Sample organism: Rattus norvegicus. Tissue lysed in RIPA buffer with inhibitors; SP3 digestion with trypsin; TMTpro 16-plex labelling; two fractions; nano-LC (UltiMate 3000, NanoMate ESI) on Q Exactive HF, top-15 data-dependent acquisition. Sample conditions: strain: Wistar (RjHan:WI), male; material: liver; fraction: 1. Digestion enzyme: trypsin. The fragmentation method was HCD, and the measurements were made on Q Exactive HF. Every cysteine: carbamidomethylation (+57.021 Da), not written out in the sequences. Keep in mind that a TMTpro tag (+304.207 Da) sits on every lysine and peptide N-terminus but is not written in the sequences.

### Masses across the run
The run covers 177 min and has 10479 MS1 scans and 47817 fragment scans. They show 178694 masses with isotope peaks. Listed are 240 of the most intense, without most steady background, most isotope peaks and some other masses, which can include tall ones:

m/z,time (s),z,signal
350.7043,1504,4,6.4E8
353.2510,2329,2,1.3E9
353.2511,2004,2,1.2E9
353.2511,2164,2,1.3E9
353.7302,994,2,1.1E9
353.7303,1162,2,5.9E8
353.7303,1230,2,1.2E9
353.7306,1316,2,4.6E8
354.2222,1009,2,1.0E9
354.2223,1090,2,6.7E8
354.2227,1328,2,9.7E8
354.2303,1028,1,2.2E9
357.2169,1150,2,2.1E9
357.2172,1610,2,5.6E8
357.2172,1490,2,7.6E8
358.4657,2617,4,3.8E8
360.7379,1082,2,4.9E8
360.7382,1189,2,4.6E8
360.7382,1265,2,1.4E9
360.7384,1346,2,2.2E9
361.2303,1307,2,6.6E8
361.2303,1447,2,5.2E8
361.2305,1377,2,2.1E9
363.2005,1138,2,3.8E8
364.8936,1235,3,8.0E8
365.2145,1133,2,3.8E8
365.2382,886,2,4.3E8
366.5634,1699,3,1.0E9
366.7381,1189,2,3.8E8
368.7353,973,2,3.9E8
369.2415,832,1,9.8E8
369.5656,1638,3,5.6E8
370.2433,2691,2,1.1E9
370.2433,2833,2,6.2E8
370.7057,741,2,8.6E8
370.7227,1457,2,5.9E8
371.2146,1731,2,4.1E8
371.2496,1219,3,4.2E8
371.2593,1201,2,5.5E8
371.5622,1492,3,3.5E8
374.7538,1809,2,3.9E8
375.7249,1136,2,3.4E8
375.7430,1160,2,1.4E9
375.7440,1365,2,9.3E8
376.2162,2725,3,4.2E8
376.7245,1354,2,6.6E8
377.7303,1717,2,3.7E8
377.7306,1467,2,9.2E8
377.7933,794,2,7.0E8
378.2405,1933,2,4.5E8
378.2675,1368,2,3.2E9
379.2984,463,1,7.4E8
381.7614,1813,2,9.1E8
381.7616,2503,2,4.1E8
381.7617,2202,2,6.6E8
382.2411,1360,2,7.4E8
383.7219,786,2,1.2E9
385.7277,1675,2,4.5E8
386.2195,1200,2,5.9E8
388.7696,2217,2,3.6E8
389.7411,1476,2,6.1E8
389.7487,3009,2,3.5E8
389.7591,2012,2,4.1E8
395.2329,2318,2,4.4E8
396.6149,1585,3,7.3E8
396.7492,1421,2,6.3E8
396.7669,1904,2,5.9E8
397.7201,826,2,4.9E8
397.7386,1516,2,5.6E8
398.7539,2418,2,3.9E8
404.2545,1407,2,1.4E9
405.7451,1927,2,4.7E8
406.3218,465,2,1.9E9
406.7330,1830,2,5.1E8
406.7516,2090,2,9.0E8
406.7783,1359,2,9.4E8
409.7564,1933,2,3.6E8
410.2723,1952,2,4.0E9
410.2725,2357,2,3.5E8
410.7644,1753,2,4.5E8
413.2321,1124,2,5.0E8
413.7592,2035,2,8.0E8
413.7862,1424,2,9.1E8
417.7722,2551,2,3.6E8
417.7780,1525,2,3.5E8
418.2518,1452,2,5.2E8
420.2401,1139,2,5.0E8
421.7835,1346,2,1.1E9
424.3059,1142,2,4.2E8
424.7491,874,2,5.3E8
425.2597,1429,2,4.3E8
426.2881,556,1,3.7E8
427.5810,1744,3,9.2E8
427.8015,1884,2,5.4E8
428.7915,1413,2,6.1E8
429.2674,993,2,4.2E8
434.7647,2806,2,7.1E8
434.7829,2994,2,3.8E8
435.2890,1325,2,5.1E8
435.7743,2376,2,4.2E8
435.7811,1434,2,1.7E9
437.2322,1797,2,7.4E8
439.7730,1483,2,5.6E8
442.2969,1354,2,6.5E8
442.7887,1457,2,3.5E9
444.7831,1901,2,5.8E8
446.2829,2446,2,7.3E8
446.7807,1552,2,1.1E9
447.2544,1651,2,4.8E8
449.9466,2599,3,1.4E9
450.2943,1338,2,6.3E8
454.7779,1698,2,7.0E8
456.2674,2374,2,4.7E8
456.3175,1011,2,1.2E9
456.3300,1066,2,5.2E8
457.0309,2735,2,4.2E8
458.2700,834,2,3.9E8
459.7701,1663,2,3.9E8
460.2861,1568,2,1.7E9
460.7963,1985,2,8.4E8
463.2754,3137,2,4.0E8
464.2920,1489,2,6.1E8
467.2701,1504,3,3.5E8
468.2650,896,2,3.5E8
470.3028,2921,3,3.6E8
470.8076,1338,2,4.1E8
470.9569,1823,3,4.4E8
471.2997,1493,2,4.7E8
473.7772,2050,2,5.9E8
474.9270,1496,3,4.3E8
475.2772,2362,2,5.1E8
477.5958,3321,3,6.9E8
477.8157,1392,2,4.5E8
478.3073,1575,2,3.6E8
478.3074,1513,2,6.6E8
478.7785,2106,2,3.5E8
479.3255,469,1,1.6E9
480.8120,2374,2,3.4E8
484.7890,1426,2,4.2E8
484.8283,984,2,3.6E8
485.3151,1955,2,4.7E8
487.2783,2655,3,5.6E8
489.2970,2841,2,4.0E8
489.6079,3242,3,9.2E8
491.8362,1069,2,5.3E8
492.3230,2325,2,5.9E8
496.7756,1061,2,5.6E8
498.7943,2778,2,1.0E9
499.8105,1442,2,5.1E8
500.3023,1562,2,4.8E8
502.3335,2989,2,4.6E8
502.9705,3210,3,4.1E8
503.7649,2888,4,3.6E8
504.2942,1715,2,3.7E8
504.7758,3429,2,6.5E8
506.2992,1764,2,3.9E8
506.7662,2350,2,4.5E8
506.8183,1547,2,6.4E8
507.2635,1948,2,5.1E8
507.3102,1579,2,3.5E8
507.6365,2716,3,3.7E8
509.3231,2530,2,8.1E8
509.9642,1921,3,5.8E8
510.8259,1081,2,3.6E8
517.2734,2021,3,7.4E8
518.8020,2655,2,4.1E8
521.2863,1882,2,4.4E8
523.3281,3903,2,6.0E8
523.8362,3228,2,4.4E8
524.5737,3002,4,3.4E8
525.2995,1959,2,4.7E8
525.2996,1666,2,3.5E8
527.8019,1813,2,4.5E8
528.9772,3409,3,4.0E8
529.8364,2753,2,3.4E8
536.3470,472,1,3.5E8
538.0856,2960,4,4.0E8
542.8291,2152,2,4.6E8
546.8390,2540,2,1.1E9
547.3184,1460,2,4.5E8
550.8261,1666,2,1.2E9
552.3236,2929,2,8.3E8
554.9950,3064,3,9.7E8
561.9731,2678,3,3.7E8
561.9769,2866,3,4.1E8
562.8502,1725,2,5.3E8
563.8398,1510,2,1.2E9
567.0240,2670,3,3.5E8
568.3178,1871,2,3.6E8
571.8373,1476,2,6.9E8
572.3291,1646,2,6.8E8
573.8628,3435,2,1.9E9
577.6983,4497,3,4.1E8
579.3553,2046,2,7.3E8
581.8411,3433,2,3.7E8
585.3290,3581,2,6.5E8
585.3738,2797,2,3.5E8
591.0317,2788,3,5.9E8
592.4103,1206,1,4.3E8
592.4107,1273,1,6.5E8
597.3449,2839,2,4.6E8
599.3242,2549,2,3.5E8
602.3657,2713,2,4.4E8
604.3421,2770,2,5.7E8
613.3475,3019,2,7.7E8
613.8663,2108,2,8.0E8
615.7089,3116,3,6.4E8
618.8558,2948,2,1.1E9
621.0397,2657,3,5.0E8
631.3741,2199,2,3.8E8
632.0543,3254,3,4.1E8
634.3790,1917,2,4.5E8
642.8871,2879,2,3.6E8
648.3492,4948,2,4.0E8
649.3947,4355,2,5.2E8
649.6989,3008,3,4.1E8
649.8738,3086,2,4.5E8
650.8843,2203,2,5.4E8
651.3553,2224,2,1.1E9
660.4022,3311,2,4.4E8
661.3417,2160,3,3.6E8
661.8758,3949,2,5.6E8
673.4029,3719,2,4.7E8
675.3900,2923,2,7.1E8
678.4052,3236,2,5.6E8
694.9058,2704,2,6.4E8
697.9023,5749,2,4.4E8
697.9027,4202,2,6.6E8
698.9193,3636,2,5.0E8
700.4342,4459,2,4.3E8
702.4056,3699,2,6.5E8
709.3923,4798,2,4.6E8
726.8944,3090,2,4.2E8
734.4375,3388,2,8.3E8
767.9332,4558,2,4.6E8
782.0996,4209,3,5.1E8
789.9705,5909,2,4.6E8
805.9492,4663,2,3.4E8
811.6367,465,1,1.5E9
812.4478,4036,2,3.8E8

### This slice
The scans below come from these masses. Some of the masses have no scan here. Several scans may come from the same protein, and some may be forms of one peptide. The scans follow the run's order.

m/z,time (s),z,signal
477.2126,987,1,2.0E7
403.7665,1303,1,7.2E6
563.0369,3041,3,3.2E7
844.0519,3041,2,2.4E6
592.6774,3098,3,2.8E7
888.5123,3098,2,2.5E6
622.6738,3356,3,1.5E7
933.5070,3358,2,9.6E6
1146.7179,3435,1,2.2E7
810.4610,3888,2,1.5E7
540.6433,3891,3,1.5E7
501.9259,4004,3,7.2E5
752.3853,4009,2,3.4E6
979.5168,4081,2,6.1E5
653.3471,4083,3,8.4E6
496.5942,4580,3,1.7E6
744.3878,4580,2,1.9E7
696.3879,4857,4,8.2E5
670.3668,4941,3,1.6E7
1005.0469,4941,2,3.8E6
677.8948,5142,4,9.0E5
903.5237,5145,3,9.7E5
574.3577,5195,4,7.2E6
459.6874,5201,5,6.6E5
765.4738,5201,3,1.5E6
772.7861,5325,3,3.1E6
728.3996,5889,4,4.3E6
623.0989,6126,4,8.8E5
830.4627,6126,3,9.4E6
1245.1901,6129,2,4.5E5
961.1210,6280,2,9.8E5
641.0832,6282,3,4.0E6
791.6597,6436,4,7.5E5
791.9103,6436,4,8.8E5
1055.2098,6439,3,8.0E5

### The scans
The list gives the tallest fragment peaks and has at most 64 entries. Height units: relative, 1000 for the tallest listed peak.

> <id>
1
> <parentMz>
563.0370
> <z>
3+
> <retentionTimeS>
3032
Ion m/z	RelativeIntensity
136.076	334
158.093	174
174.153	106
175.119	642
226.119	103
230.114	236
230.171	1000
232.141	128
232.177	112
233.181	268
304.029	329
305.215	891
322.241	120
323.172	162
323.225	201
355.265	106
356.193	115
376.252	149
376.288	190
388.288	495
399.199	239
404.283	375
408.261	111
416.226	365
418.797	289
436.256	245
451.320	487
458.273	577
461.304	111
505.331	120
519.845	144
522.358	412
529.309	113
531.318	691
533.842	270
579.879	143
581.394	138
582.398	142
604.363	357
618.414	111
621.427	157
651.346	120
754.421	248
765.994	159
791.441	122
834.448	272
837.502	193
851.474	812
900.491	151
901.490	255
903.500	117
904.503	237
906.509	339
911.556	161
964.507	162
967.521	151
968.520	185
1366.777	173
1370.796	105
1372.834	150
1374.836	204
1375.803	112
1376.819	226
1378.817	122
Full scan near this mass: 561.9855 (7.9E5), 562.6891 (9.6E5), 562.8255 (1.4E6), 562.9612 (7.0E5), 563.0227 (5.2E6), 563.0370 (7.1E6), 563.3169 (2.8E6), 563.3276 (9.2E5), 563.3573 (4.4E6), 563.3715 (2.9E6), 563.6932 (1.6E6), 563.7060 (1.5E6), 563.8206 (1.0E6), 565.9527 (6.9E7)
Potential peptides:
  KLSEVAK, 55%
  VTEKVAK, 35%
Fragment ions for the first candidate: whole tag at 305.22, y1 at 451.32, y2-NH3 at 505.33, y2 at 522.36, b4^2 at 533.84, y3 at 621.43, y5 at 837.50

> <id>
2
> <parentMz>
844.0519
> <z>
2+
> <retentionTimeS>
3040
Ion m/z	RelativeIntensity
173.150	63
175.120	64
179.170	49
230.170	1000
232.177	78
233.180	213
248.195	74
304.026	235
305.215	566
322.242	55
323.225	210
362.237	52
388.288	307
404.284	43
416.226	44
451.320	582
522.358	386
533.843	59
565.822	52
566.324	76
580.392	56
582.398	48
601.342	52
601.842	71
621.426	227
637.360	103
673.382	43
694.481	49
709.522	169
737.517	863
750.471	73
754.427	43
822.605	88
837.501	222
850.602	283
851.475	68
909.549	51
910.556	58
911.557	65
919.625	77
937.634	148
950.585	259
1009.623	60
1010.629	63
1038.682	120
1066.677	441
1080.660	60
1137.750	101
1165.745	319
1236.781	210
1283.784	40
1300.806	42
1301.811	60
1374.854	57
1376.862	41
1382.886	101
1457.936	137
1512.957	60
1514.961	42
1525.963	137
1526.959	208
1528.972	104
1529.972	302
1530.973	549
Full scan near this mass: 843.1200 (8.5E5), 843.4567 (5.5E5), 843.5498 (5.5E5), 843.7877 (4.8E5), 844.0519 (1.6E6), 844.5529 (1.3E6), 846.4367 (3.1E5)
Potential peptides:
  KLSEVAK, 99%
Fragment ions: whole tag at 305.22, y1 at 451.32, y2 at 522.36, b4^2 at 533.84, y3 at 621.43, a1 at 709.52, b1 at 737.52, y4 at 750.47, a2 at 822.61, y5 at 837.50, b2 at 850.60, b3-H2O at 919.63, b3 at 937.63, y6 at 950.59, a4 at 1038.68, b4 at 1066.68, a5 at 1137.75, b5 at 1165.75, b6 at 1236.78

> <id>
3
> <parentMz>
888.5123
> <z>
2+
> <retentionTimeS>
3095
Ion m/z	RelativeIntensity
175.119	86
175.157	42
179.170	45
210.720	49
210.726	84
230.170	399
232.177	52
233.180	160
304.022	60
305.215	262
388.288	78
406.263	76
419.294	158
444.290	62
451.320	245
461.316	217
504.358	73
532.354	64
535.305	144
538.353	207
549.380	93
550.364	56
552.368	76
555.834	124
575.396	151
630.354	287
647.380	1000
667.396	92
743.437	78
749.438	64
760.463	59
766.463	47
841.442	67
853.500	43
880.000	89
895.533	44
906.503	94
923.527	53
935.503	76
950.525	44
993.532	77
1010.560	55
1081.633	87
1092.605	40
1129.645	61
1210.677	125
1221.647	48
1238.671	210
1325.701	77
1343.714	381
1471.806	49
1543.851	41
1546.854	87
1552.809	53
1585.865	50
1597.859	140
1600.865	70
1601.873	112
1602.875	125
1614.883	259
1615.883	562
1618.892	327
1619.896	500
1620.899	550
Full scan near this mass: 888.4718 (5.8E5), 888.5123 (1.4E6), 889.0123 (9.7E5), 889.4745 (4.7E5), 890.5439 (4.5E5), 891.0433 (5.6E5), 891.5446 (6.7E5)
Potential peptides:
  RADLYSVESK, 99%
Fragment ions: whole tag at 305.22, y1 at 451.32, b1 at 461.32, a2 at 504.36, b2 at 532.35, y2 at 538.35, b3-NH3 at 630.35, b3 at 647.38, y3 at 667.40, b4-NH3 at 743.44, y4-NH3 at 749.44, b4 at 760.46, y4 at 766.46, y5 at 853.50, p-NH3^2 at 880.00, a5 at 895.53, b5-NH3 at 906.50, b5 at 923.53, b6-NH3 at 993.53, b6 at 1010.56, b7-NH3 at 1092.61, y7 at 1129.65, a8 at 1210.68, b8-NH3 at 1221.65, b8 at 1238.67, b9 at 1325.70

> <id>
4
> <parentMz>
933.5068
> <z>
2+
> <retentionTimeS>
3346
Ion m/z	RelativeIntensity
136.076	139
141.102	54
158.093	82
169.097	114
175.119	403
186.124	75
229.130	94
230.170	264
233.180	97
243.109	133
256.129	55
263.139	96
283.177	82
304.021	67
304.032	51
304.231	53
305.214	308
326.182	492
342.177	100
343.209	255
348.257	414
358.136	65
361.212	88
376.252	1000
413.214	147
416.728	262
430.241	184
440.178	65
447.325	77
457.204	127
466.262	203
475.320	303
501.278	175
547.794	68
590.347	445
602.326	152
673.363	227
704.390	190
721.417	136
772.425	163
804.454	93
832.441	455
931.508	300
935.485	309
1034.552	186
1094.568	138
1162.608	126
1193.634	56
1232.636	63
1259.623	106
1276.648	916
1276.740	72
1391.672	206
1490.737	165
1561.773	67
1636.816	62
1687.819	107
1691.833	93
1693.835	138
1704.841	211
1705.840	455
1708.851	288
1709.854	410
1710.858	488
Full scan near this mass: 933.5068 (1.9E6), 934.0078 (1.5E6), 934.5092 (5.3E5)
Potential peptides:
  AVDNQVYVATASPAR, 99%
Fragment ions: Y immonium at 136.08, int PA-CO at 141.10, y1-NH3 at 158.09, int PA at 169.10, y1 at 175.12, y2-NH3 at 229.13, int NQ at 243.11, int ASP at 256.13, int VY at 263.14, whole tag at 305.21, y3-NH3 at 326.18, int NQV at 342.18, y3 at 343.21, a1 at 348.26, int DNQ at 358.14, b1 at 376.25, y4-NH3 at 413.21, y4 at 430.24, a2 at 447.33, b2 at 475.32, y5 at 501.28, b3 at 590.35, y6 at 602.33, y7 at 673.36, b4 at 704.39, y8 at 772.43, b5 at 832.44, b6 at 931.51, y9 at 935.49, y10 at 1034.55, b7 at 1094.57, y11 at 1162.61, b8 at 1193.63, y12-NH3 at 1259.62, y12 at 1276.65, y13 at 1391.67, y14 at 1490.74

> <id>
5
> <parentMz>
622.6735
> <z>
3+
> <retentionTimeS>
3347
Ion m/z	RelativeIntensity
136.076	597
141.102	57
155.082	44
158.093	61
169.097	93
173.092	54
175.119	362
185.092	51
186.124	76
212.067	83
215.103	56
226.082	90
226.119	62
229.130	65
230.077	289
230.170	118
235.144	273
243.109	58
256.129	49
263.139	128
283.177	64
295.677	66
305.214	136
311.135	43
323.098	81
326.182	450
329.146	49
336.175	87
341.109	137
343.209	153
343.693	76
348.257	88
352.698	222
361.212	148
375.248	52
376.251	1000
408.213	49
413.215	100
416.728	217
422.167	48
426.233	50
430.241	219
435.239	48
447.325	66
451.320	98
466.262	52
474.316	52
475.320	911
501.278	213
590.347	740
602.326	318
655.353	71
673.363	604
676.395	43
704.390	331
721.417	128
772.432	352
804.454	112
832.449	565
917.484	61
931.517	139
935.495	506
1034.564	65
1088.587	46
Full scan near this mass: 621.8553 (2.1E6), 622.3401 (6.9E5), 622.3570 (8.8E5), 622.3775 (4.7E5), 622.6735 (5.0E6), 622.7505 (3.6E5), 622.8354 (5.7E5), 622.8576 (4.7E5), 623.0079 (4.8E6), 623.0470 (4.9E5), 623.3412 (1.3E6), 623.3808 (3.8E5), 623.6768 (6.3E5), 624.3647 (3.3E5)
Same neutral mass as scan 4, at another charge and at about the same time. Shared peaks include that scan's y3, y4, y5, y6, y7, y8, y9 and y10.
Potential peptides:
  AVDNQVYVATASPAR, 99%
Fragment ions: Y immonium at 136.08, int PA-CO at 141.10, int AT-H2O at 155.08, y1-NH3 at 158.09, int PA at 169.10, int AT at 173.09, y1 at 175.12, int SP at 185.09, int VD at 215.10, y2-NH3 at 229.13, int DN at 230.08, int VY-CO at 235.14, int NQ at 243.11, int ASP at 256.13, int VY at 263.14, whole tag at 305.21, y3-NH3 at 326.18, int VDN at 329.15, y3 at 343.21, a1 at 348.26, b1 at 376.25, y4-NH3 at 413.22, y4 at 430.24, a2 at 447.33, b2 at 475.32, y5 at 501.28, b3 at 590.35, y6 at 602.33, y7-H2O at 655.35, y7 at 673.36, a4 at 676.40, b4 at 704.39, y8 at 772.43, a5 at 804.45, b5 at 832.45, y9-H2O at 917.48, b6 at 931.52, y9 at 935.50, y10 at 1034.56

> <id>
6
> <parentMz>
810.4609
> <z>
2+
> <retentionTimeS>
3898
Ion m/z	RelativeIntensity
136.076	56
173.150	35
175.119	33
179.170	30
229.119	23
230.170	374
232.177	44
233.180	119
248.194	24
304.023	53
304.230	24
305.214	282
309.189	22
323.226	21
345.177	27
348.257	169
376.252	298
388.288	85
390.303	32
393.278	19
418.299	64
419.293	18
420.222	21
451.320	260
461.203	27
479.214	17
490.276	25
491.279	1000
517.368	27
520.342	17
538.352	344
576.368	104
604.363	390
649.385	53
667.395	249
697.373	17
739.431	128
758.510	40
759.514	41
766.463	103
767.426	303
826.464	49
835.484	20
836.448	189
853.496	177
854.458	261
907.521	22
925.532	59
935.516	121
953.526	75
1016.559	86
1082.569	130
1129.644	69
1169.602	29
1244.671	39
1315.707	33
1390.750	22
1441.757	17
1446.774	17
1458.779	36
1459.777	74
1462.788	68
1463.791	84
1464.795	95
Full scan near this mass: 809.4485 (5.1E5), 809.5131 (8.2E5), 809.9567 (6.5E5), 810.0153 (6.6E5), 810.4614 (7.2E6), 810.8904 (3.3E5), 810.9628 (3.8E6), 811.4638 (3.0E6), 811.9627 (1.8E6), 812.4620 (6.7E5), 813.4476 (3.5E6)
Compared with scan 3, this peptide measures about 156.10 Da lighter. Shared peaks include scan 3's y1, y2, y3, y4, y5 and y7. Moved by the same mass: scan 3's b2 to 376.25 (b1 here), b3 to 491.28 (b2 here), b4 to 604.36 (b3 here), b5 to 767.43 (b4 here), b6 to 854.46 (b5 here).
Potential peptides:
  ADLYSVESK, 99%
Fragment ions: Y immonium at 136.08, int DL at 229.12, whole tag at 305.21, a1 at 348.26, b1 at 376.25, y1 at 451.32, int DLYS at 479.21, b2 at 491.28, y2-H2O at 520.34, y2 at 538.35, a3 at 576.37, b3 at 604.36, y3-H2O at 649.39, y3 at 667.40, a4 at 739.43, y4 at 766.46, b4 at 767.43, a5 at 826.46, y5-H2O at 835.48, b5-H2O at 836.45, y5 at 853.50, b5 at 854.46, a6 at 925.53, b6-H2O at 935.52, b6 at 953.53, y6 at 1016.56, b7 at 1082.57, y7 at 1129.64, b8 at 1169.60, y8 at 1244.67

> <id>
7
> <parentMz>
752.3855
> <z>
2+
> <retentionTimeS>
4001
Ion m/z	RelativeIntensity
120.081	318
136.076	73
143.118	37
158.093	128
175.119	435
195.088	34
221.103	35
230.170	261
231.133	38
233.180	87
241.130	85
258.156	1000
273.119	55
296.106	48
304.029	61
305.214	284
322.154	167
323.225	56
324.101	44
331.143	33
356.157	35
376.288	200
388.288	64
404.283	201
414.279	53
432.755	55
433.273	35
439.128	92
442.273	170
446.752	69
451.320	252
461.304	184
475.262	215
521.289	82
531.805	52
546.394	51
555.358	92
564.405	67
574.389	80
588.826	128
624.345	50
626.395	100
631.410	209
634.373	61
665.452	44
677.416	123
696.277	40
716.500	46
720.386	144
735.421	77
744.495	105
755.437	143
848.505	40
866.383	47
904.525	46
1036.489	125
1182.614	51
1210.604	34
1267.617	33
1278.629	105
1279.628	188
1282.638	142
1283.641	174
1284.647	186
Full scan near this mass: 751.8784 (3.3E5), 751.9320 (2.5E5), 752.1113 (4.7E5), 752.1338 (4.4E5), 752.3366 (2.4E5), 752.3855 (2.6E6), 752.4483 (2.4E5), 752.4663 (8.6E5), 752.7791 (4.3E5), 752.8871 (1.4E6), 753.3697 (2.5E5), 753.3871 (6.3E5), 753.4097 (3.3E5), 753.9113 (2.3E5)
Potential peptides:
  VGLGICYDM[Oxidation]R, 99%
Fragment ions: Y immonium at 136.08, y1-NH3 at 158.09, y1 at 175.12, y2-CH4SO at 258.16, whole tag at 305.21, y2 at 322.15, int GIC at 331.14, a1 at 376.29, b1 at 404.28, int CYD at 439.13, b2 at 461.30, a3 at 546.39, b3 at 574.39, b4 at 631.41, y5-CH4SO at 696.28, a5 at 716.50, p-CH4SO^2 at 720.39, b5 at 744.50, y7-CH4SO at 866.38, b6 at 904.53, y9-CH4SO at 1036.49, b8 at 1182.61
Probably mixed in: SEITLVTPKPEK, charge 3, m/z 752.13; its peaks: y1 at 451.32, b2 at 521.29, b3 at 634.37, y3 at 677.42, b4 at 735.42, b5 at 848.51

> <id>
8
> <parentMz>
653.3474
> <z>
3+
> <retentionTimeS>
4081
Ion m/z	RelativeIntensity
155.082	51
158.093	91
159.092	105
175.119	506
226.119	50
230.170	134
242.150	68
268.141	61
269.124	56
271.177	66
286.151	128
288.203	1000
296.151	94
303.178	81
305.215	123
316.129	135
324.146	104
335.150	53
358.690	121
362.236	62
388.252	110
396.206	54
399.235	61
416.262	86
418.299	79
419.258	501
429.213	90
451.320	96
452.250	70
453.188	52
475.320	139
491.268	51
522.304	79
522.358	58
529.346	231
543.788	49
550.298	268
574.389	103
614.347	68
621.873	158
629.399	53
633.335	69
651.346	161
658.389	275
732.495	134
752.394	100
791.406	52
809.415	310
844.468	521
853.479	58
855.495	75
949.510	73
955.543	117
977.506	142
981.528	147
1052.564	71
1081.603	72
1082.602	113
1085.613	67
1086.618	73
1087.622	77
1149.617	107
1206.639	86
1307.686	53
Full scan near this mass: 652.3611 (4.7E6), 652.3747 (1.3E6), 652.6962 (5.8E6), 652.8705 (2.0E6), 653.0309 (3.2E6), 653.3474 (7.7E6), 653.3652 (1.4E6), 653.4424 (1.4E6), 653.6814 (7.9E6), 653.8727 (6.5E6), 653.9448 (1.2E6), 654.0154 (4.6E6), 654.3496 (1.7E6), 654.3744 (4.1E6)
Potential peptides:
  NMTTGPAHWELLQR, 99%
Fragment ions: int GP at 155.08, y1-NH3 at 158.09, W immonium at 159.09, y1 at 175.12, int GPA at 226.12, int LQ at 242.15, y2-NH3 at 286.15, int HW-CO at 296.15, y2 at 303.18, whole tag at 305.22, int WE at 316.13, int HW at 324.15, y3-NH3 at 399.24, y3 at 416.26, b1 at 419.26, int WEL at 429.21, int HWE at 453.19, y7^2 at 491.27, a2 at 522.30, y4 at 529.35, b2 at 550.30, b3-H2O at 633.34, b3 at 651.35, y5 at 658.39, b4 at 752.39, b5-H2O at 791.41, b5 at 809.42, y6 at 844.47, a7 at 949.51, b7 at 977.51, y7 at 981.53, y8 at 1052.56, y9 at 1149.62, y10 at 1206.64, y11 at 1307.69

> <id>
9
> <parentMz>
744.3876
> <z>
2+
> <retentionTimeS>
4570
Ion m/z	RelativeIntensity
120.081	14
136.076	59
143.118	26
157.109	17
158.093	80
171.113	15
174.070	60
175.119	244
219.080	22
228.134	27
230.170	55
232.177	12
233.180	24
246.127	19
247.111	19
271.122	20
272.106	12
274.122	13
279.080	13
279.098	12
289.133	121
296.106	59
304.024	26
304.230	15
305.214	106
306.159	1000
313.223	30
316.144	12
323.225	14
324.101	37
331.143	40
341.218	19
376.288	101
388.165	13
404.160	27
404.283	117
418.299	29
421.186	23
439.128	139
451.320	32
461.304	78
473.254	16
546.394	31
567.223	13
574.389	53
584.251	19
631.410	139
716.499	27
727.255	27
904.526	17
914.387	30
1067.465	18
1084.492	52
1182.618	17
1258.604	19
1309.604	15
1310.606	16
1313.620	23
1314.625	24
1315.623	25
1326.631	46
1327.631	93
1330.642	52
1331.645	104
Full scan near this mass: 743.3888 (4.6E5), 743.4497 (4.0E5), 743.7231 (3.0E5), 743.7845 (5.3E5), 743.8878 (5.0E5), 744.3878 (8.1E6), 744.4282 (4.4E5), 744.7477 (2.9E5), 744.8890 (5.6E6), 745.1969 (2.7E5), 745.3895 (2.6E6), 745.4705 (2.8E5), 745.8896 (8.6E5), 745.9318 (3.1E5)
Compared with scan 7, the neutral mass is about 16.00 Da lighter. Shared peaks include that scan's b1, b2, b3, b4, b6, b8 and y1. Shifted by that mass: that scan's y2 to 306.16.
Potential peptides:
  VGLGICYDMR, 99%
Fragment ions: Y immonium at 136.08, int GL-CO at 143.12, y1-H2O at 157.11, y1-NH3 at 158.09, int GL at 171.11, y1 at 175.12, int GLG at 228.13, int IC-CO at 246.13, int IC at 274.12, int YD at 279.10, y2-NH3 at 289.13, int CY-CO at 296.11, whole tag at 305.21, y2 at 306.16, int CY at 324.10, int GIC at 331.14, int GLGI at 341.22, a1 at 376.29, y3-NH3 at 404.16, b1 at 404.28, y3 at 421.19, int CYD at 439.13, b2 at 461.30, a3 at 546.39, y4-NH3 at 567.22, b3 at 574.39, y4 at 584.25, b4 at 631.41, y5-NH3 at 727.26, b6 at 904.53, y7 at 914.39, y9-NH3 at 1067.47, y9 at 1084.49, b8 at 1182.62

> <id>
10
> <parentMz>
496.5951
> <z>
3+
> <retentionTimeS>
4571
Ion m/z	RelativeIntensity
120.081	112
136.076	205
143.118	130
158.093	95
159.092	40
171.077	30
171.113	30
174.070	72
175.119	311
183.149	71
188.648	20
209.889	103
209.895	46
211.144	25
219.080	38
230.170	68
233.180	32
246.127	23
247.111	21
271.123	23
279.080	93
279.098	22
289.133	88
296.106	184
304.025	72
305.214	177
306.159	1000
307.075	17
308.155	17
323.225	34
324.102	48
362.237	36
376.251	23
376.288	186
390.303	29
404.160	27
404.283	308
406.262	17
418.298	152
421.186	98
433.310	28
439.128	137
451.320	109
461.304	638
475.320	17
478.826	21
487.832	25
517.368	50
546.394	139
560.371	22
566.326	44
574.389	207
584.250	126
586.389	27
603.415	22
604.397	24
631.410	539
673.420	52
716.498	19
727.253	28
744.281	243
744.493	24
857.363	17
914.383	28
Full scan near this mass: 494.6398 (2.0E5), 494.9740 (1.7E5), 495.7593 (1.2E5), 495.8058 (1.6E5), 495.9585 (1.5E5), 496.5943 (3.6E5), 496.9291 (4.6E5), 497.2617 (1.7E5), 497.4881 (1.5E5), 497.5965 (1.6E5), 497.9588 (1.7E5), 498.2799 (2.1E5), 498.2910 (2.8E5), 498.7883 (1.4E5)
The same neutral mass as scan 9, at another charge and at about the same time. Recurring here: scan 9's b2, b3, b4, y1, y2, y3, y4 and y7.
Potential peptides:
  VGLGICYDMR, 99%
Fragment ions: Y immonium at 136.08, int GL-CO at 143.12, y1-NH3 at 158.09, int GL at 171.11, y1 at 175.12, int YD at 279.10, y2-NH3 at 289.13, int CY-CO at 296.11, whole tag at 305.21, y2 at 306.16, int CY at 324.10, a1 at 376.29, y3-NH3 at 404.16, b1 at 404.28, y3 at 421.19, a2 at 433.31, int CYD at 439.13, b2 at 461.30, a3 at 546.39, b3 at 574.39, y4 at 584.25, a4 at 603.42, b4 at 631.41, a5 at 716.50, y5-NH3 at 727.25, y5 at 744.28, b5 at 744.49, y6 at 857.36, y7 at 914.38

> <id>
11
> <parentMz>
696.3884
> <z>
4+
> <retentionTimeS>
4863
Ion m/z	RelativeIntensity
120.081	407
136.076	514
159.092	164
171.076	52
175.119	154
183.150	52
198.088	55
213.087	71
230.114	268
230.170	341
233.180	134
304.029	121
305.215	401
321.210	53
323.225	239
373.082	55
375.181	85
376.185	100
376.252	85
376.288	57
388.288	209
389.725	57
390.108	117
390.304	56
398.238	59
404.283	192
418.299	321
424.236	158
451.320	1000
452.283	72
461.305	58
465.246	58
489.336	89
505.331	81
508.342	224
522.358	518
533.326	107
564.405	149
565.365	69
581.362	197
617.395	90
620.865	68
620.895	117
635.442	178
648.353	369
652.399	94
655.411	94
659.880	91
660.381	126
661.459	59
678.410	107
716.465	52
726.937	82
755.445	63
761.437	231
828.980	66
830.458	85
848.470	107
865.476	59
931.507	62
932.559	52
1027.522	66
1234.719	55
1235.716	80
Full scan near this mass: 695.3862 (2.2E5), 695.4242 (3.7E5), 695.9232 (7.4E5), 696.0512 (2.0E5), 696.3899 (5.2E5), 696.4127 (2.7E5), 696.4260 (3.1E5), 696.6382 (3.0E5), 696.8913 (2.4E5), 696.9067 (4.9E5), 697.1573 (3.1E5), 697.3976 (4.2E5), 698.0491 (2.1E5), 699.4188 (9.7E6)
Potential peptides:
  LYNTCAVFGPDGNLLVKHR, 99%
Fragment ions: F immonium at 120.08, Y immonium at 136.08, y1 at 175.12, whole tag at 305.22, a1 at 390.30, int GNLL at 398.24, b1 at 418.30, b2 at 581.36, y8^2 at 620.90, y9^2 at 678.41, y10^2 at 726.94, y11^2 at 755.45, y12^2 at 828.98, b6 at 1027.52

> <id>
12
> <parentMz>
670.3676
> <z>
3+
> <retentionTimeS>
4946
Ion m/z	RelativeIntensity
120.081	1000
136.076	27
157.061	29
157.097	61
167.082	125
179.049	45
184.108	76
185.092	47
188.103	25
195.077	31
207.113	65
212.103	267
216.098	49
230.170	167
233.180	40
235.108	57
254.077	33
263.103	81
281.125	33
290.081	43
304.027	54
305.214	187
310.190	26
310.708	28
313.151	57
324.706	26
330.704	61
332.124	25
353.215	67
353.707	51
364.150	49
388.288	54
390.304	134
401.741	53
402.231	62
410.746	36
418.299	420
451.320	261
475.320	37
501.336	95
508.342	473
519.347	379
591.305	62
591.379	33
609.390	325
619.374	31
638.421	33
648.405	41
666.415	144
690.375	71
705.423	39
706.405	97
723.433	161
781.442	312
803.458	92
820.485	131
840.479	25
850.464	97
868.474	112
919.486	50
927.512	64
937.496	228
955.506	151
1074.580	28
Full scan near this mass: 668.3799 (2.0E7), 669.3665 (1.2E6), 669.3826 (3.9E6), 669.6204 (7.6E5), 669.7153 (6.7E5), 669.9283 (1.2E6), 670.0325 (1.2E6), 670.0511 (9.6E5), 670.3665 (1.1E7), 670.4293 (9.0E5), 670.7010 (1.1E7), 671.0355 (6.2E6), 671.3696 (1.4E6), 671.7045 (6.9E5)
Potential peptides:
  LTFDSSFSPNTGK, 99%
Fragment ions: F immonium at 120.08, int SP-CO at 157.10, int SP-H2O at 167.08, int PN-CO at 184.11, int SP at 185.09, int NT-CO at 188.10, int SF-CO at 207.11, int PN at 212.10, int NT at 216.10, int SF at 235.11, int FD at 263.10, whole tag at 305.21, int PNT at 313.15, y4-H2O^2 at 353.22, y4-NH3^2 at 353.71, int TFD at 364.15, a1 at 390.30, y5-H2O^2 at 401.74, y5-NH3^2 at 402.23, y5^2 at 410.75, b1 at 418.30, y1 at 451.32, b2-H2O at 501.34, y2 at 508.34, b2 at 519.35, y3-H2O at 591.38, y3 at 609.39, a3 at 638.42, b3-H2O at 648.41, b3 at 666.42, y4-H2O at 705.42, y4-NH3 at 706.41, y4 at 723.43, b4 at 781.44, y5-NH3 at 803.46, y5 at 820.49, a5 at 840.48, b5-H2O at 850.46, b5 at 868.47, a6 at 927.51, b6-H2O at 937.50, b6 at 955.51

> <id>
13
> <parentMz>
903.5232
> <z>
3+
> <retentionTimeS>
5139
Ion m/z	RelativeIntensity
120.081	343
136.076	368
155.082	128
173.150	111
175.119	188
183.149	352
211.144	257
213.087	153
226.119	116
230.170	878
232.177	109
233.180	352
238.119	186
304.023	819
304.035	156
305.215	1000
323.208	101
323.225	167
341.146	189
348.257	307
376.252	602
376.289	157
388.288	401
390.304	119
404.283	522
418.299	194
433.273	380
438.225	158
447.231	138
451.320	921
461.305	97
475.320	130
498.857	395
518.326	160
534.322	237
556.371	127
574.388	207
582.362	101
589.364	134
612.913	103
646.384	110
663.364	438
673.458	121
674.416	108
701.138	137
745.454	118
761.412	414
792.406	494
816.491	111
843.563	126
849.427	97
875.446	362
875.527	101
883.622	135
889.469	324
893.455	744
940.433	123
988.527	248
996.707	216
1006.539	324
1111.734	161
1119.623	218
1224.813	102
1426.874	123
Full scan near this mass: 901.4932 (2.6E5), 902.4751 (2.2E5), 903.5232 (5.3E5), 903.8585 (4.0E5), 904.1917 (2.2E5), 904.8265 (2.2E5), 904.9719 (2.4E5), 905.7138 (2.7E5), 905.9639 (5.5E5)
Potential peptides:
  AGTEETILYSDIDLKK, 99%
Fragment ions: Y immonium at 136.08, whole tag at 305.22, a1 at 348.26, b1 at 376.25, b2 at 433.27, y1 at 451.32, y3^2 at 498.86, b3 at 534.32, y4^2 at 556.37, y5^2 at 612.91, b4 at 663.36, b5 at 792.41, b6-H2O at 875.45, y2 at 883.62, b6 at 893.46, b7-H2O at 988.53, y3 at 996.71, b7 at 1006.54, y4 at 1111.73, b8 at 1119.62, y5 at 1224.81, y7 at 1426.87

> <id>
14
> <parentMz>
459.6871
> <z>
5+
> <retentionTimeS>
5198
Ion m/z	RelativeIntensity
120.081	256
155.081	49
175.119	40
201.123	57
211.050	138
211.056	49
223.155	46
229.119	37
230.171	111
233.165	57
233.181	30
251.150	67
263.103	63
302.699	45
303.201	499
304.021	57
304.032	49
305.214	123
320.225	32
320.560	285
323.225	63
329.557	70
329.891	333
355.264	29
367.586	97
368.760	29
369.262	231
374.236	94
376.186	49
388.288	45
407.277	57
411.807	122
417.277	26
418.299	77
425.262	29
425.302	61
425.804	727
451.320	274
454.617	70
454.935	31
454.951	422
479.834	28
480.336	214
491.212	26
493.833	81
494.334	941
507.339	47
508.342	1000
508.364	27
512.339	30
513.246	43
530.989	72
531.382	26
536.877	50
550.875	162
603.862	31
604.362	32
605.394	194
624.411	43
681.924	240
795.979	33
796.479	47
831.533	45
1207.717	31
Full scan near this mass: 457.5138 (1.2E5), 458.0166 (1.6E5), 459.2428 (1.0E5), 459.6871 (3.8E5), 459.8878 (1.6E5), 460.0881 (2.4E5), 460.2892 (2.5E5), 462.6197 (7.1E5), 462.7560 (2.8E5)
Potential peptides:
  KIHLFDIDVPGK, 99%
Fragment ions: F immonium at 120.08, int PG at 155.08, int DI-CO at 201.12, int IH-CO at 223.16, int DI at 229.12, int IH at 251.15, int FD at 263.10, y3^2 at 303.20, whole tag at 305.21, b3^3 at 329.89, b4^3 at 367.59, b1^2 at 369.26, int LFD at 376.19, b2^2 at 425.80, y1 at 451.32, b6^3 at 454.95, int FDID at 491.21, b3^2 at 494.33, y2 at 508.34, int HLFD at 513.25, b8^3 at 530.99, b4^2 at 550.88, y3 at 605.39, b5^2 at 624.41, b6^2 at 681.92, b8^2 at 795.98, b8^2 13C at 796.48

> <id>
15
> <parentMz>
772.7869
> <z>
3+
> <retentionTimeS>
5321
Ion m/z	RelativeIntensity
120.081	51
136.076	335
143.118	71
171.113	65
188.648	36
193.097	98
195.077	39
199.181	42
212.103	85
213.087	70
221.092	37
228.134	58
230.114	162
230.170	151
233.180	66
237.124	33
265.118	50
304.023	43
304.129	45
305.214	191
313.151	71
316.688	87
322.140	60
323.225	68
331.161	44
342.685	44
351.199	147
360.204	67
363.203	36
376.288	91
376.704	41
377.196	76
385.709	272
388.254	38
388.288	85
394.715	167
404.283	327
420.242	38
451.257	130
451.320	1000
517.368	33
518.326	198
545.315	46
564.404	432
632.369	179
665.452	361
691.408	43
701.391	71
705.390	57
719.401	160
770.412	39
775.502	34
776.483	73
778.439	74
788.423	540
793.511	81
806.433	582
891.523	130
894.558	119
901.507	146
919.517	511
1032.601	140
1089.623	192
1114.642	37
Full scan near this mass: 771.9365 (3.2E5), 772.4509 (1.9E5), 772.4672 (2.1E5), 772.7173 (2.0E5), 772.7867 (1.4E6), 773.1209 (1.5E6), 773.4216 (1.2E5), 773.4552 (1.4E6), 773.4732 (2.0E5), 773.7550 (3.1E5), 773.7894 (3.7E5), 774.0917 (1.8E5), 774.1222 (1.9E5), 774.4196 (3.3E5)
Potential peptides:
  VNNSSLIGLGYTQTLK, 99%
Fragment ions: Y immonium at 136.08, int IG-CO at 143.12, int IG at 171.11, int GY-CO at 193.10, int TQ-H2O at 212.10, int GY at 221.09, int GLG at 228.13, int TQ at 230.11, int YT-CO at 237.12, int YT at 265.12, int GYT-H2O at 304.13, whole tag at 305.21, int TQT-H2O at 313.15, int GYT at 322.14, int TQT at 331.16, a1 at 376.29, y4-H2O^2 at 388.25, b1 at 404.28, y1 at 451.32, b2 at 518.33, y2 at 564.40, b3 at 632.37, y3 at 665.45, a4 at 691.41, b4-H2O at 701.39, b4 at 719.40, y4-H2O at 775.50, y4-NH3 at 776.48, a5 at 778.44, b5-H2O at 788.42, y4 at 793.51, b5 at 806.43, a6 at 891.52, y5 at 894.56, b6-H2O at 901.51, b6 at 919.52, b7 at 1032.60, b8 at 1089.62, y7 at 1114.64

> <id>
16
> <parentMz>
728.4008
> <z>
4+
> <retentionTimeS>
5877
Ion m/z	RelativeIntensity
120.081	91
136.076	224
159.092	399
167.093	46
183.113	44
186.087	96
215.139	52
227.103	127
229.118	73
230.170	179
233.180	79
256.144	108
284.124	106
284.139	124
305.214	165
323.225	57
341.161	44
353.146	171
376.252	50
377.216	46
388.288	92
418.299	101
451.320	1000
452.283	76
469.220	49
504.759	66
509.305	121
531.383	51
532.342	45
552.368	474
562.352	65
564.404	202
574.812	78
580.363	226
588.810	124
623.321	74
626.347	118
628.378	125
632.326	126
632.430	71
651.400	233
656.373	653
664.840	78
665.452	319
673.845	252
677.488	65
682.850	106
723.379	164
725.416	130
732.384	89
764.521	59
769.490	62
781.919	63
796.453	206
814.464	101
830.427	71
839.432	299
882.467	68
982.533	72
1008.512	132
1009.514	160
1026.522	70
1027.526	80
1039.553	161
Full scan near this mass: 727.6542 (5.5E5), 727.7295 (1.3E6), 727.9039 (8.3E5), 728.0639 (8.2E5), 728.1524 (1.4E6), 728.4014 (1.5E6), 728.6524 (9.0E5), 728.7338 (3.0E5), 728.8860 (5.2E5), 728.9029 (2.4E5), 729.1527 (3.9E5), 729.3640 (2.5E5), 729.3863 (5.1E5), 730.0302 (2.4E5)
Potential peptides:
  ASYVAWGHSTVVDPWGQVLTK at M+1, 98%
Fragment ions: Y immonium at 136.08, W immonium at 159.09, int GQ at 186.09, int LT at 215.14, int PW-CO at 256.14, int PW at 284.14, whole tag at 305.21, int PWG at 341.16, b1 at 376.25, y1 at 451.32, int PWGQ at 469.22, y2 at 552.37, b8^2 at 588.81, b9-H2O^2 at 623.32, b3 at 626.35, b9^2 at 632.33, y3 at 665.45, b10-H2O^2 at 673.85, b10^2 at 682.85, b11-H2O^2 at 723.38, b4 at 725.42, b11^2 at 732.38, y4 at 764.52, b12^2 at 781.92, b5 at 796.45, b13-H2O^2 at 830.43, b13^2 at 839.43, b6 at 982.53, b16^2 at 1009.51, b7 at 1039.55

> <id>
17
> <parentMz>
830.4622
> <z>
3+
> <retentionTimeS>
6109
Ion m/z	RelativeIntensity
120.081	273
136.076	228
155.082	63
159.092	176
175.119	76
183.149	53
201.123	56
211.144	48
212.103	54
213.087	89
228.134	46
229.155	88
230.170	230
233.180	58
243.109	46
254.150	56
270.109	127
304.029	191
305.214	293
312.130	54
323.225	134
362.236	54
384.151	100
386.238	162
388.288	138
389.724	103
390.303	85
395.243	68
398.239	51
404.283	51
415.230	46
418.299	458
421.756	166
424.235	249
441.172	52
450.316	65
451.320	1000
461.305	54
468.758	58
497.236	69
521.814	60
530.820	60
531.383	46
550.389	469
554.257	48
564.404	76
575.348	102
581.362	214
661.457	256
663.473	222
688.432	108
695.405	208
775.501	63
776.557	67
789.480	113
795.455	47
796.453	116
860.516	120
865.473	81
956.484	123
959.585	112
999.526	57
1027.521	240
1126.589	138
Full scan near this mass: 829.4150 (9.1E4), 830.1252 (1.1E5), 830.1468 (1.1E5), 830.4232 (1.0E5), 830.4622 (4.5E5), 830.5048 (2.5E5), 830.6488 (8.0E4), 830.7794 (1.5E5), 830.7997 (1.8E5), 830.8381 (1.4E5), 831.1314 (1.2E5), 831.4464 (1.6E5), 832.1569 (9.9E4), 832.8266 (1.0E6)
Compared with scan 11, the neutral mass is about 293.16 Da lighter. Shared peaks include that scan's b1, b2 and b6.
Potential peptides:
  LYNTCAVFGPDGNLLVK, 99%
Fragment ions: F immonium at 120.08, Y immonium at 136.08, int GP at 155.08, int PD at 213.09, int NL at 228.13, int GPD at 270.11, whole tag at 305.21, int PDGN at 384.15, a1 at 390.30, int GNLL at 398.24, b1 at 418.30, y1 at 451.32, int PDGNL at 497.24, y2 at 550.39, b2 at 581.36, y3 at 663.47, b3 at 695.41, y4 at 776.56, b4 at 796.45, b5 at 956.48, a6 at 999.53, b6 at 1027.52, b7 at 1126.59

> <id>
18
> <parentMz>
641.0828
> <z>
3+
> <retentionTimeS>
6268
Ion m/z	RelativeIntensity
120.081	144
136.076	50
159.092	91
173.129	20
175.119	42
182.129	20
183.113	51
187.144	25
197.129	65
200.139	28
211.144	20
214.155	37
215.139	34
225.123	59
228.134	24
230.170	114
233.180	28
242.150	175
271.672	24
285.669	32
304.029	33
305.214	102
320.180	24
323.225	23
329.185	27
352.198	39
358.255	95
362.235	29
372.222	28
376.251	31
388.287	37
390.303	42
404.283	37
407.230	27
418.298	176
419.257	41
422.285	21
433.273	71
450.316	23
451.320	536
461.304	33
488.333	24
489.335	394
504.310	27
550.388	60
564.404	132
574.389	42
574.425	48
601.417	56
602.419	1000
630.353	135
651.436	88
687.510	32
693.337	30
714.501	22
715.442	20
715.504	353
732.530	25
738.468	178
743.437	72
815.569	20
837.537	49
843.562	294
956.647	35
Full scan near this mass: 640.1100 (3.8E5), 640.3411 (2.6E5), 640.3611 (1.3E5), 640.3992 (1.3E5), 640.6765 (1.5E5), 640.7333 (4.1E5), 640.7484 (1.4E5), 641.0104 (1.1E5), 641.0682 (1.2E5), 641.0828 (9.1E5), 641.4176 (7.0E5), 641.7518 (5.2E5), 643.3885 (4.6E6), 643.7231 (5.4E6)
Potential peptides:
  LALIQLQVSSIK, 99%
Fragment ions: int QV-CO at 200.14, int IQ-CO at 214.16, int QV at 228.13, int IQ at 242.15, whole tag at 305.21, a1 at 390.30, b1 at 418.30, y1 at 451.32, b2 at 489.34, y2 at 564.40, a3 at 574.43, b3 at 602.42, y3 at 651.44, a4 at 687.51, b4 at 715.50, y4 at 738.47, a5 at 815.57, y5 at 837.54, b5 at 843.56, b6 at 956.65

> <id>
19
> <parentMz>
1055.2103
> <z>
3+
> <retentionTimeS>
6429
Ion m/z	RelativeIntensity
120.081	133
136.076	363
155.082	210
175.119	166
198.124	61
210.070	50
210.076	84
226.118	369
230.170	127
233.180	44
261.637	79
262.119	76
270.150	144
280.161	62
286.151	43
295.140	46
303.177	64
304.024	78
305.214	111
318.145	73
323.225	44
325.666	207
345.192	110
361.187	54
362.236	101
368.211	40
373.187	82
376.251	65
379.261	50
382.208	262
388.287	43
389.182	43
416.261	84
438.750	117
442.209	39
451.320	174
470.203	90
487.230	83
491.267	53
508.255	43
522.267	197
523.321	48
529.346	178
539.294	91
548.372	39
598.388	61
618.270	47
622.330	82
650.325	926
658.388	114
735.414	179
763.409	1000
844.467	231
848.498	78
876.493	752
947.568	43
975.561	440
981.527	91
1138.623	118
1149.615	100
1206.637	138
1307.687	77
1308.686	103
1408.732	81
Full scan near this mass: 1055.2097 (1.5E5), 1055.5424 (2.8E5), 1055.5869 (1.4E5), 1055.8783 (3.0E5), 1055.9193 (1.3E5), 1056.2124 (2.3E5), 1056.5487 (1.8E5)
Against scan 8, the neutral mass is about 1205.59 Da heavier. Shared peaks include scan 8's y4, y5, y6, y7, y7^2, y9, y10 and y11.
Potential peptides:
  GCQLLVYPGAFNMTTGPAHWELLQR, 99%
Fragment ions: F immonium at 120.08, Y immonium at 136.08, int PG at 155.08, y1 at 175.12, int PGA at 226.12, int FN at 262.12, y2-NH3 at 286.15, y2 at 303.18, whole tag at 305.21, int YPG at 318.15, b1 at 362.24, int PGAF at 373.19, int YPGA at 389.18, y3 at 416.26, int PGAFN at 487.23, y7^2 at 491.27, b2 at 522.27, y4 at 529.35, int PGAFNM at 618.27, a3 at 622.33, b3 at 650.33, y5 at 658.39, a4 at 735.41, b4 at 763.41, y6 at 844.47, a5 at 848.50, b5 at 876.49, a6 at 947.57, b6 at 975.56, y7 at 981.53, b7 at 1138.62, y9 at 1149.62, y10 at 1206.64, y11 at 1307.69, y11 13C at 1308.69, y12 at 1408.73

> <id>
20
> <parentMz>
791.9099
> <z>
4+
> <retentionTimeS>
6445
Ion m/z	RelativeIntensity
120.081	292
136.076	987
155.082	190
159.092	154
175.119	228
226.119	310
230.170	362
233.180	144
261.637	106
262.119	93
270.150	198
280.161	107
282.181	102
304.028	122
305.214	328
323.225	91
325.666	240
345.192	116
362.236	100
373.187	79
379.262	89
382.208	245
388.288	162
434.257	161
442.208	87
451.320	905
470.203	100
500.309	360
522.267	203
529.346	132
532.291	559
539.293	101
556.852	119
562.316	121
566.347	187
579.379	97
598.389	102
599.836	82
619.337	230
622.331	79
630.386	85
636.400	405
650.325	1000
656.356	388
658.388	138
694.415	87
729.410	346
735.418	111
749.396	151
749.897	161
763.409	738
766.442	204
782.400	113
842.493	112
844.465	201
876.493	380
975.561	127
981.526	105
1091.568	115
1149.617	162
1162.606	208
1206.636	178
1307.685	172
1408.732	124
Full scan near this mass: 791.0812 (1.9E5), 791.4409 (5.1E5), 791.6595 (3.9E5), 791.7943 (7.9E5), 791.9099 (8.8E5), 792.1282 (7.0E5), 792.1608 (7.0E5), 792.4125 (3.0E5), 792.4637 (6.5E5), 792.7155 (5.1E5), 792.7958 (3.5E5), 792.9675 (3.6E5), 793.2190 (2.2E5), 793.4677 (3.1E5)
Potential peptides:
  GCQLLVYPGAFNMTTGPAHWELLQR at M+1, 98%
Fragment ions: F immonium at 120.08, Y immonium at 136.08, W immonium at 159.09, y1 at 175.12, int PGA at 226.12, whole tag at 305.21, b1 at 362.24, int PGAF at 373.19, b2 at 522.27, y4 at 529.35, a3 at 622.33, b3 at 650.33, y5 at 658.39, a4 at 735.42, b4 at 763.41, y6 at 844.47, b5 at 876.49, b6 at 975.56, y7 at 981.53, y9 at 1149.62, y10 at 1206.64, y11 at 1307.69, y12 at 1408.73

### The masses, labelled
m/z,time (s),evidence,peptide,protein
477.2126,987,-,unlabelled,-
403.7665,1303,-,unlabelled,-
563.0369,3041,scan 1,KLSEVAK (uncertain),"Nit2, if the peptide is right"
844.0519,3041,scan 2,KLSEVAK,Nit2
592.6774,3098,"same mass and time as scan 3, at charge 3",RADLYSVESK,Nit2
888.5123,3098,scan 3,RADLYSVESK,Nit2
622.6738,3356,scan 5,AVDNQVYVATASPAR,Nit2
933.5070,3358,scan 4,AVDNQVYVATASPAR,Nit2
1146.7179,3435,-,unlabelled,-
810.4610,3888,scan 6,ADLYSVESK,Nit2
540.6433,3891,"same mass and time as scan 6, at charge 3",ADLYSVESK,Nit2
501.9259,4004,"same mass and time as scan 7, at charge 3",VGLGICYDM[Oxidation]R,Nit2
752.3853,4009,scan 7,VGLGICYDM[Oxidation]R,Nit2
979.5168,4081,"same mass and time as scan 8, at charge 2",NMTTGPAHWELLQR,Nit2
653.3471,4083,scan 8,NMTTGPAHWELLQR,Nit2
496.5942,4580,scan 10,VGLGICYDMR,Nit2
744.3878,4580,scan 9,VGLGICYDMR,Nit2
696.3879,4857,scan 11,LYNTCAVFGPDGNLLVKHR,Nit2
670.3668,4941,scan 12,LTFDSSFSPNTGK,Vdac1
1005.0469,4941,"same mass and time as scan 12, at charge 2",LTFDSSFSPNTGK,Vdac1
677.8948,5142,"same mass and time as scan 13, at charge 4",AGTEETILYSDIDLKK,Nit2
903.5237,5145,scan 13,AGTEETILYSDIDLKK,Nit2
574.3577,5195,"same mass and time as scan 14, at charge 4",KIHLFDIDVPGK,Nit2
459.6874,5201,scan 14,KIHLFDIDVPGK,Nit2
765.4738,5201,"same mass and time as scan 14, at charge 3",KIHLFDIDVPGK,Nit2
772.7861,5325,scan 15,VNNSSLIGLGYTQTLK,Vdac1
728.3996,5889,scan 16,ASYVAWGHSTVVDPWGQVLTK at M+1,Nit2
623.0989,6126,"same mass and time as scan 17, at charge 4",LYNTCAVFGPDGNLLVK,Nit2
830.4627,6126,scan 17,LYNTCAVFGPDGNLLVK,Nit2
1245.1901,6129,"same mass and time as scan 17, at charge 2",LYNTCAVFGPDGNLLVK,Nit2
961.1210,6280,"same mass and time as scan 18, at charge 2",LALIQLQVSSIK,Nit2
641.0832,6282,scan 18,LALIQLQVSSIK,Nit2
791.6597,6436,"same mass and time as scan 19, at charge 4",GCQLLVYPGAFNMTTGPAHWELLQR,Nit2
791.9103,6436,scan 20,GCQLLVYPGAFNMTTGPAHWELLQR at M+1,Nit2
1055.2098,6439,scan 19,GCQLLVYPGAFNMTTGPAHWELLQR,Nit2

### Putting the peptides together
- Scans 2, 3, 4, 5, 6, 7, 8, 9, 10, 11, 13, 14, 16, 17, 18, 19 and 20: 13 peptides of Omega-amidase NIT2 (Nit2, Q497B0). These scans cover residues 6-17, 68-74, 93-123, 148-157, 169-193, 196-210, 214-250 and 265-274 of its 276 residues. Scan 1 may belong here too.
- Scans 12 and 15: 2 peptides of Non-selective voltage-gated ion channel VDAC1 (Vdac1, Q9Z2L0). These scans cover residues 97-109 and 237-252 of its 283 residues.